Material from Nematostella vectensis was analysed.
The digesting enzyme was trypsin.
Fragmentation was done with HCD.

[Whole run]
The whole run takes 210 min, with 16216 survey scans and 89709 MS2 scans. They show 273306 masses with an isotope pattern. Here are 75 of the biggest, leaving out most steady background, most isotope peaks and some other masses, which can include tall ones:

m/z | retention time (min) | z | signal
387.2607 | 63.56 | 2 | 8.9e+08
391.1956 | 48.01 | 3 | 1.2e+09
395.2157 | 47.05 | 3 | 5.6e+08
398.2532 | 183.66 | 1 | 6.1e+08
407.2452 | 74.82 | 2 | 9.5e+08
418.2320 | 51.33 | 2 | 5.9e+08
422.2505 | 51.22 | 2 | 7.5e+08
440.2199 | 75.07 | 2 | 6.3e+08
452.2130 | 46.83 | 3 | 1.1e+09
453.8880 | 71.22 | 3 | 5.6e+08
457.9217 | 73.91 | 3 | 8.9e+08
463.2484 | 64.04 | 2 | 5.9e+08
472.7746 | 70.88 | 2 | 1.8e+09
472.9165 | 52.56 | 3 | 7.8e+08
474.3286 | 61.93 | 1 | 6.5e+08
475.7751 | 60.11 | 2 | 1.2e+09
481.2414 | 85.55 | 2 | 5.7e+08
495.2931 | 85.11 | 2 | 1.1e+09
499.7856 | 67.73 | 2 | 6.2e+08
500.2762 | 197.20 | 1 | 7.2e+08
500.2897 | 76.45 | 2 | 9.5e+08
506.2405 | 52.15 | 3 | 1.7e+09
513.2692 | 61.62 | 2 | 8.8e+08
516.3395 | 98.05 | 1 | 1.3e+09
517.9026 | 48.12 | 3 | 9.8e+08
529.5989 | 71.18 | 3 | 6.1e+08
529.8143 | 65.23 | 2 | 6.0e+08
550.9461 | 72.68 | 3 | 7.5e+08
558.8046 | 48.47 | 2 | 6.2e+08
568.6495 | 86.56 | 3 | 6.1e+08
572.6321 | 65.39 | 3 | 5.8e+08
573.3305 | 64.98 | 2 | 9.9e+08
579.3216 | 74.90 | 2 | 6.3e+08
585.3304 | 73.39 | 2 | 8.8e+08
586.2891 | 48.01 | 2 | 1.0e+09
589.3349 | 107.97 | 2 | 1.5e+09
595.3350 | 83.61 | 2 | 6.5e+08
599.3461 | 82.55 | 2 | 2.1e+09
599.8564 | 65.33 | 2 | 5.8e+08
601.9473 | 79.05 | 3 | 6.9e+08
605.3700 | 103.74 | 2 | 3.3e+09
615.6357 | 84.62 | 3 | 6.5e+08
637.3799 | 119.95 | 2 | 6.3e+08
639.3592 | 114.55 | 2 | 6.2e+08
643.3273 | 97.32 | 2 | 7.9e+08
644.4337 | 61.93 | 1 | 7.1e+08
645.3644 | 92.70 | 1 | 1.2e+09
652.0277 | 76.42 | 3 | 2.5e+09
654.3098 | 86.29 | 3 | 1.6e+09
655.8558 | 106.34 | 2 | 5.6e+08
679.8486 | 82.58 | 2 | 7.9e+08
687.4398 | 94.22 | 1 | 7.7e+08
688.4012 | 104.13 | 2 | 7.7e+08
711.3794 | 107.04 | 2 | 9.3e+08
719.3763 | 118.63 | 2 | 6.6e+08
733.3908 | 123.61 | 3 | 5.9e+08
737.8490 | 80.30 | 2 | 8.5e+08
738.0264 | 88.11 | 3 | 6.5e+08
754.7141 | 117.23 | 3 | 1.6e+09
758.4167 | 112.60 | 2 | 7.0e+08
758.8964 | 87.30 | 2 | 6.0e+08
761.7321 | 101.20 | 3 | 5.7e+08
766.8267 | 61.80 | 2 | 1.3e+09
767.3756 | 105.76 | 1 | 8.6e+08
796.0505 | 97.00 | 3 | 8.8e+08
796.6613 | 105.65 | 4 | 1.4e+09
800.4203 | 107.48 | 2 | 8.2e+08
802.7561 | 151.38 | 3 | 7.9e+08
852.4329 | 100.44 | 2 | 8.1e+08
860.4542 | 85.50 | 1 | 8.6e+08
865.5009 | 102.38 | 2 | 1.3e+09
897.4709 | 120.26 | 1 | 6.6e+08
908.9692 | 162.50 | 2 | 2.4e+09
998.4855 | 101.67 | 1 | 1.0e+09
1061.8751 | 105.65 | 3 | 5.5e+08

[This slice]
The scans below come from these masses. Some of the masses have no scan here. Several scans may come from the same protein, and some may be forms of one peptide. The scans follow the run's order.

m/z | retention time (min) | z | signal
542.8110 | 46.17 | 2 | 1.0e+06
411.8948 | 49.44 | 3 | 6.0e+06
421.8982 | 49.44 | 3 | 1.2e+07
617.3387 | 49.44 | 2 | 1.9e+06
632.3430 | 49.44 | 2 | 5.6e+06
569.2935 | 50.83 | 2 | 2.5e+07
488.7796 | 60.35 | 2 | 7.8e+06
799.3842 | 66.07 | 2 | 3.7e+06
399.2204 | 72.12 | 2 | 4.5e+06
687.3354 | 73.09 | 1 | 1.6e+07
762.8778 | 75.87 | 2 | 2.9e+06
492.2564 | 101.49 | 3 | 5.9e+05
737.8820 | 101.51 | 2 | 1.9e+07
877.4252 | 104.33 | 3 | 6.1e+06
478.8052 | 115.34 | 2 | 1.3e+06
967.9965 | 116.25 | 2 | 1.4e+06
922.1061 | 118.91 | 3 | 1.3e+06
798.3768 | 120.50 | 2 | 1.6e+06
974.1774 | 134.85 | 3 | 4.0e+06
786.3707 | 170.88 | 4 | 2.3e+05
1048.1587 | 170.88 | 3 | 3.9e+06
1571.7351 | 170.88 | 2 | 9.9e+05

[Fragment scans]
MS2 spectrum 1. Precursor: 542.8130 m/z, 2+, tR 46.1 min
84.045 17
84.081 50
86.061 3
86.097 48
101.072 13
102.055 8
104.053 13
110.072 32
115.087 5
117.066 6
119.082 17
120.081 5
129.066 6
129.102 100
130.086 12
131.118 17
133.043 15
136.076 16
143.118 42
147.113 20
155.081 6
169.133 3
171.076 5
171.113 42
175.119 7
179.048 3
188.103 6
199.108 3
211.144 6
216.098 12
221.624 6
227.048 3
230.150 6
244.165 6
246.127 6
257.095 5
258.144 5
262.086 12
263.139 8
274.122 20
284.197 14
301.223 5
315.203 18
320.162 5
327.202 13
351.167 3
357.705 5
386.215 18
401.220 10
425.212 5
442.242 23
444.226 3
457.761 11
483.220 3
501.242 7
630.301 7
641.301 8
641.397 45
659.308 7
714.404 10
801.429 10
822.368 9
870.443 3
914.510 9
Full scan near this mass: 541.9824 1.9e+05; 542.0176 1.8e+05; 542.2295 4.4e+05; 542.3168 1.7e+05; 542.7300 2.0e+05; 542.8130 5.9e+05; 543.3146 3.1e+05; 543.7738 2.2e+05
Peak labels: 84.081 (imm. K-NH3) | 86.097 (imm. L/I) | 129.102 (y1-H2O+) | 130.086 (y1-NH3+) | 133.043 (imm. C(cam)) | 143.118 (a2+) | 147.113 (y1+) | 171.113 (b2+) | 284.197 (b3+) | 315.203 (y3+) | 327.202 (internal PTK) | 401.220 (y7++) | 444.226 (b4+) | 457.761 (y8++) | 641.397 (y6+) | 801.429 (y7+) | 914.510 (y8+)
Putative peptide: AVLC[Carbamidomethyl]PTKPAK
Reliability: fairly high, 95%
Source protein: Ras-related C3 botulinum toxin substrate 1 (NEMVEDRAFT_v1g244319, A7SCK6)

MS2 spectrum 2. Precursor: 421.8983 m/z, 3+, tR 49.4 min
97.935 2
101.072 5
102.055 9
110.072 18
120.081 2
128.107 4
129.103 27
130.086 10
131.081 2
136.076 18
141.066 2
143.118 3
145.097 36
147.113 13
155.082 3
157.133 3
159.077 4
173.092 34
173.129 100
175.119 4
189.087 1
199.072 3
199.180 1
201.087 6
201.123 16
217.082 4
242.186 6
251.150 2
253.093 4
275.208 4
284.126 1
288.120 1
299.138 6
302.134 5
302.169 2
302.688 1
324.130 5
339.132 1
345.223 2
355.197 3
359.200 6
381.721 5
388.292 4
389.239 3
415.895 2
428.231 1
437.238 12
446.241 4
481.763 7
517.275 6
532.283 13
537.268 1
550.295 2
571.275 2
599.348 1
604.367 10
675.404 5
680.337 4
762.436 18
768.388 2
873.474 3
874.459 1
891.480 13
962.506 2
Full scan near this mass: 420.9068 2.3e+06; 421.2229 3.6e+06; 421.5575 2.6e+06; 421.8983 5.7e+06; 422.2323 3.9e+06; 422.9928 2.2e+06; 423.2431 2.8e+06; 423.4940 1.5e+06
Peak labels: 102.055 (imm. E) | 129.103 (y1-H2O+) | 130.086 (y1-NH3+) | 131.081 (internal SA-CO) | 141.066 (internal SA-H2O) | 145.097 (internal TA-CO) | 147.113 (y1+) | 155.082 (internal TA-H2O) | 159.077 (internal SA) | 173.092 (internal TA) | 173.129 (a2+) | 189.087 (internal ES-CO) | 199.072 (internal ES-H2O) | 201.087 (internal AE) | 201.123 (b2+) | 217.082 (internal ES) | 242.186 (internal LK) | 275.208 (y2+) | 284.126 (internal TAE-H2O) | 288.120 (internal AES) | 302.134 (internal TAE) | 302.169 (b3+) | 302.688 (y5++) | 355.197 (b4-H2O+) | 381.721 (y7++) | 388.292 (y3+) | 415.895 (prec-H2O+++) | 437.238 (y8-H2O++) | 446.241 (y8++) | 481.763 (y9++) | 532.283 (y10++) | 571.275 (b6-H2O+) | 604.367 (y5+) | 675.404 (y6+) | 762.436 (y7+) | 873.474 (y8-H2O+) | 874.459 (y8-NH3+) | 891.480 (y8+) | 962.506 (y9+)
Putative peptide: SLTAESASELKK
Reliability: high, 99%
Source protein: a variant or close relative of C-factor (NEMVEDRAFT_v1g229325, A7S3T2)

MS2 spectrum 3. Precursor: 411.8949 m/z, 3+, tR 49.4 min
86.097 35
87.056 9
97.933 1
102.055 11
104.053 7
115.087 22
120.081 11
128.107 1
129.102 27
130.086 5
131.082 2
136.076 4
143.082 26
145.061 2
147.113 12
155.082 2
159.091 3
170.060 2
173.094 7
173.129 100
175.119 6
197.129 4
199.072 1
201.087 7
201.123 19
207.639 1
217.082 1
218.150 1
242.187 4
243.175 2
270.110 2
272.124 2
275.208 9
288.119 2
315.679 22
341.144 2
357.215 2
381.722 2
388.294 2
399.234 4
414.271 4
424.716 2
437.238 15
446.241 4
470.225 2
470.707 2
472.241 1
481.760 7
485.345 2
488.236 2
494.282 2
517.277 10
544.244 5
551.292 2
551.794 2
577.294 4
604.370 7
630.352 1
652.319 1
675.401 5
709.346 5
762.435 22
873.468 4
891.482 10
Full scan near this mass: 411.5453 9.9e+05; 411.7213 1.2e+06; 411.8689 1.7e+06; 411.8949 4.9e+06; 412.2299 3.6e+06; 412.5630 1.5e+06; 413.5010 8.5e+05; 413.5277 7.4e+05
Peak labels: 86.097 (imm. L/I) | 102.055 (imm. E) | 115.087 (internal AA-CO) | 129.102 (y1-H2O+) | 130.086 (y1-NH3+) | 143.082 (internal AA) | 147.113 (y1+) | 173.094 (internal AE-CO) | 173.129 (a2+) | 199.072 (internal ES-H2O) | 201.087 (internal AE) | 201.123 (b2+) | 217.082 (internal ES) | 242.187 (internal LK) | 270.110 (internal AES-H2O) | 272.124 (internal AAE) | 275.208 (y2+) | 288.119 (internal AES) | 381.722 (y7++) | 388.294 (y3+) | 437.238 (y8-H2O++) | 446.241 (y8++) | 472.241 (b5+) | 481.760 (y9++) | 517.277 (y10++) | 604.370 (y5+) | 675.401 (y6+) | 762.435 (y7+) | 873.468 (y8-H2O+) | 891.482 (y8+)
Putative peptide: SLAAESASELKK
Reliability: high, 99%
Source protein: C-factor (NEMVEDRAFT_v1g229325, A7S3T2)

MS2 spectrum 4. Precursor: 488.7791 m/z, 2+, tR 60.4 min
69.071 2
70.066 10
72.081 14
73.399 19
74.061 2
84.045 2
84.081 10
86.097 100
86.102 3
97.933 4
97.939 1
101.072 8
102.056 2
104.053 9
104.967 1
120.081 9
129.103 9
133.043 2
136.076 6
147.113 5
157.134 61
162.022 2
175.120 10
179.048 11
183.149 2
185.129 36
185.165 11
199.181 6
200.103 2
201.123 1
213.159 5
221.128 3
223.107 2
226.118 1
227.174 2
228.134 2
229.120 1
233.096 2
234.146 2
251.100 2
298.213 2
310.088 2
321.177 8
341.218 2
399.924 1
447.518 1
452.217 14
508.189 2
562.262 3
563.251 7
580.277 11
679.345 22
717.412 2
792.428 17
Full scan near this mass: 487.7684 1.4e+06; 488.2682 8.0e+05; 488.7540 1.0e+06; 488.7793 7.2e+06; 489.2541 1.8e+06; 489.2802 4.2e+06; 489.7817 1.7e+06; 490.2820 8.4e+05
Peak labels: 72.081 (imm. V) | 84.045 (imm. Q-NH3) | 84.081 (imm. K-NH3) | 86.097 (imm. L/I) | 101.072 (imm. Q) | 104.053 (imm. M) | 129.103 (y1-H2O+) | 147.113 (y1+) | 157.134 (a2+) | 185.129 (b2+) | 185.165 (internal IV-CO) | 199.181 (internal LI-CO) | 213.159 (internal IV) | 227.174 (internal LI) | 228.134 (internal VQ) | 234.146 (y2+) | 298.213 (b3+) | 321.177 (y3+) | 341.218 (internal IVQ) | 452.217 (y4+) | 562.262 (y5-H2O+) | 563.251 (y5-NH3+) | 580.277 (y5+) | 679.345 (y6+) | 792.428 (y7+)
Putative peptide: ALIVQMSSK
Reliability: high, 99%
Source protein: C-factor (NEMVEDRAFT_v1g229325, A7S3T2)

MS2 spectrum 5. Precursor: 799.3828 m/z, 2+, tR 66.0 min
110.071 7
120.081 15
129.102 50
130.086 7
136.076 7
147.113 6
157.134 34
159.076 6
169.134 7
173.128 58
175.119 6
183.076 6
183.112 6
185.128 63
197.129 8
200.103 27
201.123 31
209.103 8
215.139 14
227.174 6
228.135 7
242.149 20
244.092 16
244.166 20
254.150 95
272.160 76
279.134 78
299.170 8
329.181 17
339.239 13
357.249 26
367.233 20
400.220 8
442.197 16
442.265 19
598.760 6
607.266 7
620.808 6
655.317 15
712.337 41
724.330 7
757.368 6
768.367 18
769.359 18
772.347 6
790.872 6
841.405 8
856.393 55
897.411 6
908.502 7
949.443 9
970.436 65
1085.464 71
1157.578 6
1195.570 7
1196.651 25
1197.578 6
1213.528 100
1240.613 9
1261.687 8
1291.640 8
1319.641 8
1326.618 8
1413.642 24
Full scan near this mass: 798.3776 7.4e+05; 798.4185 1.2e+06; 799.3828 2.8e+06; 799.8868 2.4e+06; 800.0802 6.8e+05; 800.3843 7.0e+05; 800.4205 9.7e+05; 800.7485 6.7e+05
Peak labels: 136.076 (imm. Y) | 157.134 (a2+) | 159.076 (internal AS) | 173.128 (internal SI-CO) | 183.112 (internal SI-H2O) | 185.128 (b2+) | 201.123 (internal SI) | 242.149 (internal IQ) | 244.092 (internal QD) | 244.166 (a3+) | 254.150 (b3-H2O+) | 272.160 (b3+) | 279.134 (y2+) | 329.181 (internal SIQ) | 367.233 (b4-H2O+) | 400.220 (internal ASIQ) | 442.197 (y3+) | 598.760 (y11-NH3++) | 607.266 (y11++) | 655.317 (y5+) | 712.337 (y6+) | 790.872 (prec-NH3++) | 856.393 (y8+) | 970.436 (y9+) | 1085.464 (y10+) | 1213.528 (y11+) | 1291.640 (a13+) | 1319.641 (b13+) | 1326.618 (y12+) | 1413.642 (y13+)
Putative peptide: IASIQDNGSGGRYPY
Reliability: high, 99%
Source protein: C-factor (NEMVEDRAFT_v1g229325, A7S3T2)

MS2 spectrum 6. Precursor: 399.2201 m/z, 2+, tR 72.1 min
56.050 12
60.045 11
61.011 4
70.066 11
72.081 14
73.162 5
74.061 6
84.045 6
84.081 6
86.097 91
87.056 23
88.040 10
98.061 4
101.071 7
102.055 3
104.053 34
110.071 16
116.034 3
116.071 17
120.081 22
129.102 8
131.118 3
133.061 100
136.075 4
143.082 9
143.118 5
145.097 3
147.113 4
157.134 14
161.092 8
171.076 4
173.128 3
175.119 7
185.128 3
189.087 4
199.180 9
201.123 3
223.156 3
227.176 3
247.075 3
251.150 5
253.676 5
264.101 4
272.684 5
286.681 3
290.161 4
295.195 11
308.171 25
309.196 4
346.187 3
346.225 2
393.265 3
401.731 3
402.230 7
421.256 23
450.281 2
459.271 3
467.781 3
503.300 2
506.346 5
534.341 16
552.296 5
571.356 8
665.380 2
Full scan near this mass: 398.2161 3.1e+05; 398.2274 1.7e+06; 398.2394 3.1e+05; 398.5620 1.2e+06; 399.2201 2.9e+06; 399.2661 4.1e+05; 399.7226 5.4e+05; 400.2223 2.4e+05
Peak labels: 86.097 (imm. L/I) | 87.056 (imm. N) | 104.053 (imm. M) | 110.071 (imm. H) | 116.034 (y1-NH3+) | 133.061 (y1+) | 143.118 (a2+) | 199.180 (internal IL-CO) | 223.156 (internal LH-CO) | 227.176 (internal IL) | 247.075 (y2-NH3+) | 251.150 (internal LH) | 264.101 (y2+) | 290.161 (b3-H2O+) | 308.171 (b3+) | 421.256 (b4+) | 506.346 (a5+) | 534.341 (b5+) | 665.380 (b6+)
Putative peptide: GLHILMN
Reliability: fairly high, 85%
Source protein: C-factor (NEMVEDRAFT_v1g229325, A7S3T2)

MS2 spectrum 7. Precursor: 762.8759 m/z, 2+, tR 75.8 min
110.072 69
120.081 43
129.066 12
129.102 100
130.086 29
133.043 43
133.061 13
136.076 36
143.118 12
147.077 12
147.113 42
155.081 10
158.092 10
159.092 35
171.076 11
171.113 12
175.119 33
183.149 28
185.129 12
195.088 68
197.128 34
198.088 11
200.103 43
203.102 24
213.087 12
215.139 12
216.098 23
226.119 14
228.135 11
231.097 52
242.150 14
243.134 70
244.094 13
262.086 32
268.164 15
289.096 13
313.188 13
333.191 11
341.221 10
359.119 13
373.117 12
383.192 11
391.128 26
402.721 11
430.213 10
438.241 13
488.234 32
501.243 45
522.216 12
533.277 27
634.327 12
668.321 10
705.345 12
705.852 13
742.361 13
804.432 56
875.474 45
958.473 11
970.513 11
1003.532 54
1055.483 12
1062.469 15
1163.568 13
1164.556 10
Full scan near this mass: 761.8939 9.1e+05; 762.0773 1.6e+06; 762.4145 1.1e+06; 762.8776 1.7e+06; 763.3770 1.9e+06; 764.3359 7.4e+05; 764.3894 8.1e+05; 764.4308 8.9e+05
Peak labels: 110.072 (imm. H) | 133.043 (imm. C(cam)) | 195.088 (b2+) | 242.150 (internal LGA) | 243.134 (y2-H2O+) | 268.164 (internal PLG) | 313.188 (internal LAQ) | 373.117 (internal C[Carbamidomethyl]TE-H2O) | 391.128 (internal C[Carbamidomethyl]TE) | 402.721 (b9++) | 438.241 (b10++) | 522.216 (y4+) | 533.277 (b6+) | 634.327 (b7+) | 804.432 (b9+) | 875.474 (b10+) | 1003.532 (b11+) | 1163.568 (b12+)
Putative peptide: GHPLGATGLAQC[Carbamidomethyl]TEL
Reliability: high, 99%
Source protein: Sterol carrier protein 2 (NEMVEDRAFT_v1g207642, A7S6P2)

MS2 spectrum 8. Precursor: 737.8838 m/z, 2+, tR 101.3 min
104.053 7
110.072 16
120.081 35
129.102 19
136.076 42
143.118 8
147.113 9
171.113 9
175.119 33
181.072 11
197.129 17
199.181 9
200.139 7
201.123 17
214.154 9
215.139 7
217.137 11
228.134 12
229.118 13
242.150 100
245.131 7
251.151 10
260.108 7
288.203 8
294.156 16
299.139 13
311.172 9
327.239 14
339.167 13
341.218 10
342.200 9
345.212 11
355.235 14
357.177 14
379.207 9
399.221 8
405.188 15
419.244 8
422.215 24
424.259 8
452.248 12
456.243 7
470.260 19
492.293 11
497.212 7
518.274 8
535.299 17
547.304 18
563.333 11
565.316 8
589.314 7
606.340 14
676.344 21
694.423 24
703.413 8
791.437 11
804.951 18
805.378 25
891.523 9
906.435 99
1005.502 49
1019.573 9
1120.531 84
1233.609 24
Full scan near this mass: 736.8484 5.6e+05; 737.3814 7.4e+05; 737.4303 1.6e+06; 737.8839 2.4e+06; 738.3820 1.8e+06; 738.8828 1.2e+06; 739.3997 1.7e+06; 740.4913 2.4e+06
Peak labels: 104.053 (imm. M) | 143.118 (internal GL-CO) | 171.113 (internal GL) | 175.119 (y1+) | 201.123 (internal VT) | 214.154 (a3+) | 217.137 (internal MI-CO) | 229.118 (internal LD) | 242.150 (b3+) | 245.131 (internal MI) | 260.108 (internal QM) | 288.203 (y2+) | 327.239 (a4+) | 342.200 (internal LLD) | 355.235 (b4+) | 399.221 (internal GLLD) | 419.244 (y3+) | 452.248 (b5-H2O+) | 470.260 (b5+) | 547.304 (y4+) | 676.344 (y5+) | 906.435 (y7+) | 1005.502 (y8+) | 1120.531 (y9+) | 1233.609 (y10+)
Putative peptide: AGLLDVTEEQMIR
Reliability: high, 99%
Source protein: C-factor (NEMVEDRAFT_v1g229325, A7S3T2)

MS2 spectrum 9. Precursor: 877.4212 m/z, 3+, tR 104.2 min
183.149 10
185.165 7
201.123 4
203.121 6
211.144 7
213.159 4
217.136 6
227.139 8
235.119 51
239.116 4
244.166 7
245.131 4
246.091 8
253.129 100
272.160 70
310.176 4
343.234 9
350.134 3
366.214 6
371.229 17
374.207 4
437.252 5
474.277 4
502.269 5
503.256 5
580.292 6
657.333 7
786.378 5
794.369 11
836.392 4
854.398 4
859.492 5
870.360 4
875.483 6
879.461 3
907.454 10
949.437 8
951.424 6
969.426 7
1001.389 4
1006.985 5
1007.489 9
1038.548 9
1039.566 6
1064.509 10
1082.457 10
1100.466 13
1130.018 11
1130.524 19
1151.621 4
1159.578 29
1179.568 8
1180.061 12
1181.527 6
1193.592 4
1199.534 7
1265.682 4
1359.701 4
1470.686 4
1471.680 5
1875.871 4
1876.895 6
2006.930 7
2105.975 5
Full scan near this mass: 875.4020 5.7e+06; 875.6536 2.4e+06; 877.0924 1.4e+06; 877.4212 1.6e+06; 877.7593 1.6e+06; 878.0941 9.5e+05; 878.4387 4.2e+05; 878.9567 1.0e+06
Peak labels: -
Putative peptide: unknown

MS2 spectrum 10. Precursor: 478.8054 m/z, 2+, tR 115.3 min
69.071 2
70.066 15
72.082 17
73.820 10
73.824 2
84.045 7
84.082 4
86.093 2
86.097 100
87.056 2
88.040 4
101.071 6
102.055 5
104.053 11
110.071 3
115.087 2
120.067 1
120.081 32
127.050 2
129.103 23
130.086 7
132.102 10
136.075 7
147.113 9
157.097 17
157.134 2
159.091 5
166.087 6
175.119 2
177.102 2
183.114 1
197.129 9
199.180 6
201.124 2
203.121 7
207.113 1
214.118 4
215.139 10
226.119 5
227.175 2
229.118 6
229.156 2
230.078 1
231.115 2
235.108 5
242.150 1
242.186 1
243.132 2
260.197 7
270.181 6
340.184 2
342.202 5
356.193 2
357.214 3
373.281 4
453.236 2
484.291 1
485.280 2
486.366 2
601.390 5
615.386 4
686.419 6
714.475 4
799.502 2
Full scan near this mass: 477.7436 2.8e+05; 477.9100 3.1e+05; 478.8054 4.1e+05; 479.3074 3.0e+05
Peak labels: 84.045 (imm. E-H2O) | 84.082 (imm. K-NH3) | 86.097 (imm. L/I) | 88.040 (imm. D) | 102.055 (a1+) | 129.103 (y1-H2O+) | 130.086 (y1-NH3+) | 147.113 (y1+) | 215.139 (a2+) | 242.186 (y2-H2O+) | 243.132 (b2+) | 260.197 (y2+) | 342.202 (internal LLD) | 373.281 (y3+) | 453.236 (b4-H2O+) | 486.366 (y4+) | 601.390 (y5+) | 714.475 (y6+)
Putative peptide: ELLDLLIK
Reliability: high, 99%
Source protein: Uncharacterized protein (NEMVEDRAFT_v1g104733, A7S504)

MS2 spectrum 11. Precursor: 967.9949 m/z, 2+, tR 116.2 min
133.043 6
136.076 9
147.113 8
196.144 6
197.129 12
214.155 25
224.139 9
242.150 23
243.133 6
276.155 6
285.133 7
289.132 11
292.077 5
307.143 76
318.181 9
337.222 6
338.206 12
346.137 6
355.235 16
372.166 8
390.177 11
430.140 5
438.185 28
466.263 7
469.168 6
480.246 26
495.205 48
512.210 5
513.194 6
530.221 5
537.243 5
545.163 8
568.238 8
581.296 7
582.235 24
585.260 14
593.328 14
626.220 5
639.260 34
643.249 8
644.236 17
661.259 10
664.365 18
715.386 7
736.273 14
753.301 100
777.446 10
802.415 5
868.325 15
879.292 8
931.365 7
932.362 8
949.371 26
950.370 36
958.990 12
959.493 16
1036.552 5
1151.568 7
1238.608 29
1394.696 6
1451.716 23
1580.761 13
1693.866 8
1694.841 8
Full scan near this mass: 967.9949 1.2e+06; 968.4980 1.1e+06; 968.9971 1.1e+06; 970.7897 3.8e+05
Peak labels: 133.043 (imm. C(cam)) | 147.113 (y1+) | 214.155 (a2+) | 224.139 (b2-H2O+) | 242.150 (b2+) | 276.155 (y2+) | 318.181 (internal LGF) | 337.222 (b3-H2O+) | 338.206 (b3-NH3+) | 355.235 (b3+) | 466.263 (b4-H2O+) | 480.246 (y4+) | 581.296 (b6-NH3+) | 593.328 (y5+) | 664.365 (y6+) | 777.446 (y7+) | 958.990 (prec-H2O++) | 959.493 (prec-NH3++) | 1036.552 (y9+) | 1151.568 (y10+) | 1238.608 (y11+) | 1394.696 (y13+) | 1451.716 (y14+) | 1580.761 (y15+)
Putative peptide: QLIEGGVSDC[Carbamidomethyl]VLALGFEK
Reliability: high, 99%
Source protein: Sterol carrier protein 2 (NEMVEDRAFT_v1g207642, A7S6P2)

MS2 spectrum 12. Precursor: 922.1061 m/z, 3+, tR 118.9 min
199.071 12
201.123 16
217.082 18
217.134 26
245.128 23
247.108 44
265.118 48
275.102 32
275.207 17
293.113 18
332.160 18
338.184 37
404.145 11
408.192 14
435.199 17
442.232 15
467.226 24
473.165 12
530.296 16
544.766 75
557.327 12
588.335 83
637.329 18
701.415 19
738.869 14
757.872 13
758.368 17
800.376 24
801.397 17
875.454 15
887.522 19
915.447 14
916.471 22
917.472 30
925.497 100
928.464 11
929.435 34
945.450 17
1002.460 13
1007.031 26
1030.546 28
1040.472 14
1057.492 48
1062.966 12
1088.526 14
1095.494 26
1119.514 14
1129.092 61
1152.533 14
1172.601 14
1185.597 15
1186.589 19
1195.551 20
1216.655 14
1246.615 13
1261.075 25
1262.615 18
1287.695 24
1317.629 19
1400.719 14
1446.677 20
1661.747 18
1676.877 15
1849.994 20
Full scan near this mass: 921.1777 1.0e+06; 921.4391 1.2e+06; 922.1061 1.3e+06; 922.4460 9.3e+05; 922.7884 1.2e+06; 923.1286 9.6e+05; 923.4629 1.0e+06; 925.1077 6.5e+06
Peak labels: 338.184 (y2+) | 467.226 (y3+) | 637.329 (y5+) | 915.447 (prec-H2O+++) | 929.435 (y7+) | 1002.460 (y16++) | 1040.472 (y8-NH3+) | 1057.492 (y8+) | 1095.494 (y17++) | 1185.597 (y9+) | 1195.551 (y19++) | 1261.075 (y20++) | 1317.629 (b11+) | 1446.677 (b12+) | 1661.747 (y13+)
Putative peptide: KLMSLWDNLSEEMKQEYGIEYR via the M+2 peak
Reliability: fairly high, 90%
Source protein: Uncharacterized protein (NEMVEDRAFT_v1g160897, A7RNE0)

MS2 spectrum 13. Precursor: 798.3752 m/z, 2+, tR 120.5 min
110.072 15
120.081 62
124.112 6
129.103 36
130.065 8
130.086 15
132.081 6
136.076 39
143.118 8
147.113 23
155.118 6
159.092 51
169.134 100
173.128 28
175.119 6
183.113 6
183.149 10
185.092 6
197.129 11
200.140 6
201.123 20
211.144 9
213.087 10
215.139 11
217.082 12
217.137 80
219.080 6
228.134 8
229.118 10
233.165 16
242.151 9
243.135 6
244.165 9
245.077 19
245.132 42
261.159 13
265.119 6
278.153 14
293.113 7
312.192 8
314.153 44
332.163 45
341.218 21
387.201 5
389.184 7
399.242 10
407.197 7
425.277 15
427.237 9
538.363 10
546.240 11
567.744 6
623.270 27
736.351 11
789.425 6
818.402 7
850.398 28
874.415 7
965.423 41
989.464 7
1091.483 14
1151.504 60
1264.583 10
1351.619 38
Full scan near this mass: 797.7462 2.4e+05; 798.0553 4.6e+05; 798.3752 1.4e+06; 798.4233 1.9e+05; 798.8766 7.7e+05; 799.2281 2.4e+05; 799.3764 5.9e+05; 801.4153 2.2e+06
Peak labels: 129.103 (y1-H2O+) | 130.086 (y1-NH3+) | 147.113 (y1+) | 159.092 (imm. W) | 173.128 (internal SL-CO) | 183.113 (internal SL-H2O) | 200.140 (internal NL-CO) | 201.123 (internal SL) | 217.082 (internal SE) | 217.137 (a2+) | 219.080 (internal MS) | 228.134 (internal NL) | 245.132 (b2+) | 278.153 (y2+) | 314.153 (b3-H2O+) | 332.163 (b3+) | 387.201 (internal SLW) | 389.184 (y3-H2O+) | 407.197 (y3+) | 427.237 (b4-H2O+) | 567.744 (y9-NH3++) | 623.270 (y5+) | 736.351 (y6+) | 850.398 (y7+) | 965.423 (y8+) | 1151.504 (y9+) | 1264.583 (y10+) | 1351.619 (y11+)
Putative peptide: LMSLWDNLSEEMK
Reliability: high, 99%
Source protein: Uncharacterized protein (NEMVEDRAFT_v1g160897, A7RNE0)

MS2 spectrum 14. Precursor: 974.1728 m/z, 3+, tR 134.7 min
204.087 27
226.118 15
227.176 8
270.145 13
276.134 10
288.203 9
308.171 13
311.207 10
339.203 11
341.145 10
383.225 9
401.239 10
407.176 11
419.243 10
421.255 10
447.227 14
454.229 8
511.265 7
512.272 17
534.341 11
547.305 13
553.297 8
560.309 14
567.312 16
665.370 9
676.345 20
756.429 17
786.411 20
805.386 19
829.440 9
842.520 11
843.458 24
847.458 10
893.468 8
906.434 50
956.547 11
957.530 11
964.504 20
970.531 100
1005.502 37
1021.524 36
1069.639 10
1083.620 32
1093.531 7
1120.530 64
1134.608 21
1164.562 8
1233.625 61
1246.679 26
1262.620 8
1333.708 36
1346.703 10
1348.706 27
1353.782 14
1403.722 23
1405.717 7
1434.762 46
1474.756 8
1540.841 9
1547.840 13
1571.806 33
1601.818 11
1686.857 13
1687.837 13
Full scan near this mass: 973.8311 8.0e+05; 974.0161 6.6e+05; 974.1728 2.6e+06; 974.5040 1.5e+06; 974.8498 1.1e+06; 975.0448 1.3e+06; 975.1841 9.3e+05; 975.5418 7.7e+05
Peak labels: 226.118 (internal PAG) | 227.176 (internal IL) | 288.203 (y2+) | 308.171 (b3+) | 339.203 (internal PAGL) | 341.145 (internal DPAG) | 419.243 (y3+) | 421.255 (b4+) | 511.265 (b10++) | 534.341 (b5+) | 547.305 (y4+) | 567.312 (internal PAGLLD) | 676.345 (y5+) | 786.411 (y14++) | 805.386 (y6+) | 893.468 (b8+) | 906.434 (y7+) | 964.504 (b9+) | 1005.502 (y8+) | 1021.524 (b10+) | 1120.530 (y9+) | 1134.608 (b11+) | 1233.625 (y10+) | 1346.703 (y11+) | 1348.706 (b13+) | 1403.722 (y12+) | 1474.756 (y13+) | 1571.806 (y14+)
Putative peptide: GLHILMNNAGIVDPAGLLDVTEEQMIR via the M+1 peak
Reliability: high, 99%
Source protein: a variant or close relative of C-factor (NEMVEDRAFT_v1g229325, A7S3T2)

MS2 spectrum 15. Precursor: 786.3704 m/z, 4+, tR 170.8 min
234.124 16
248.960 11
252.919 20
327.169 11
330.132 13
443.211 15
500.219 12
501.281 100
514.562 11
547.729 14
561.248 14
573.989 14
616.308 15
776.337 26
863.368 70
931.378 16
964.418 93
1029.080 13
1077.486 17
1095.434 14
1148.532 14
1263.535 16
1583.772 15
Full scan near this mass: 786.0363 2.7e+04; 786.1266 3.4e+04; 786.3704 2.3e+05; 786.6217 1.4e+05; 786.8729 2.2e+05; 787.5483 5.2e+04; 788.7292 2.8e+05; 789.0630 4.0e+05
Peak labels: 234.124 (a2+) | 327.169 (internal PQT) | 330.132 (internal DDV) | 501.281 (y4+) | 561.248 (b5+) | 616.308 (y5+) | 776.337 (y6+) | 863.368 (y7+) | 931.378 (b9-H2O+) | 964.418 (y8+) | 1077.486 (y9+) | 1095.434 (b10-NH3+) | 1148.532 (y10+)
Putative peptide: NFNNASAETYLVIDDVIDAITSC[Carbamidomethyl]DPQTR
Reliability: fairly high, 90%
Source protein: Uncharacterized protein (NEMVEDRAFT_v1g160897, A7RNE0)

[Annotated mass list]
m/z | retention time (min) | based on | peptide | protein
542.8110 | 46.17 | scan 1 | AVLC[Carbamidomethyl]PTKPAK | Ras-related C3 botulinum toxin substrate 1 (A7SCK6)
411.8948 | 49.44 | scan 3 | SLAAESASELKK | C-factor (A7S3T2)
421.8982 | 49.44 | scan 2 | SLTAESASELKK | a variant or close relative of C-factor (A7S3T2)
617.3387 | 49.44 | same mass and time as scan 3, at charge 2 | SLAAESASELKK | C-factor (A7S3T2)
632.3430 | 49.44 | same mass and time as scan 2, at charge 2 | SLTAESASELKK | a variant or close relative of C-factor (A7S3T2)
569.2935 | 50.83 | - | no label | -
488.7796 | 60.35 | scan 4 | ALIVQMSSK | C-factor (A7S3T2)
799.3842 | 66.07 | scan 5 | IASIQDNGSGGRYPY | C-factor (A7S3T2)
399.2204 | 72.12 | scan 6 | GLHILMN | C-factor (A7S3T2)
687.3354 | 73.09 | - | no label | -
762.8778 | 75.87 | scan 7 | GHPLGATGLAQC[Carbamidomethyl]TEL | Sterol carrier protein 2 (A7S6P2)
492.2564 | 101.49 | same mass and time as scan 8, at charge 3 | AGLLDVTEEQMIR | C-factor (A7S3T2)
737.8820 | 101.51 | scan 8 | AGLLDVTEEQMIR | C-factor (A7S3T2)
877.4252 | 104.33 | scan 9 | no label | -
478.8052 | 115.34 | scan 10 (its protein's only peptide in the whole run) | ELLDLLIK | Uncharacterized protein (A7S504) (rests on one peptide)
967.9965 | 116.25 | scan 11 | QLIEGGVSDC[Carbamidomethyl]VLALGFEK | Sterol carrier protein 2 (A7S6P2)
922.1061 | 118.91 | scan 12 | KLMSLWDNLSEEMKQEYGIEYR via the M+2 peak | Uncharacterized protein (A7RNE0)
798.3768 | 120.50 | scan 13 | LMSLWDNLSEEMK | Uncharacterized protein (A7RNE0)
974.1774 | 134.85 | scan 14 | GLHILMNNAGIVDPAGLLDVTEEQMIR via the M+1 peak | a variant or close relative of C-factor (A7S3T2)
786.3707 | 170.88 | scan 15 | NFNNASAETYLVIDDVIDAITSC[Carbamidomethyl]DPQTR | Uncharacterized protein (A7RNE0)
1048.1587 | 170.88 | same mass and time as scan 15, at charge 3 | NFNNASAETYLVIDDVIDAITSC[Carbamidomethyl]DPQTR | Uncharacterized protein (A7RNE0)
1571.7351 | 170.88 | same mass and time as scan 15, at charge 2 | NFNNASAETYLVIDDVIDAITSC[Carbamidomethyl]DPQTR | Uncharacterized protein (A7RNE0)

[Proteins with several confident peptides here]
- Scans 2, 3, 4, 5, 6, 8 and 14: 7 peptides of C-factor (NEMVEDRAFT_v1g229325, A7S3T2) or of its close relatives.
- Scans 7 and 11: 2 peptides of Sterol carrier protein 2 (NEMVEDRAFT_v1g207642, A7S6P2). These scans cover residues 97-114 and 346-360 of its 537 residues.
- Scans 12, 13 and 15: 3 peptides of Uncharacterized protein (NEMVEDRAFT_v1g160897, A7RNE0). These scans cover residues 226-247 and 257-284 of its 325 residues.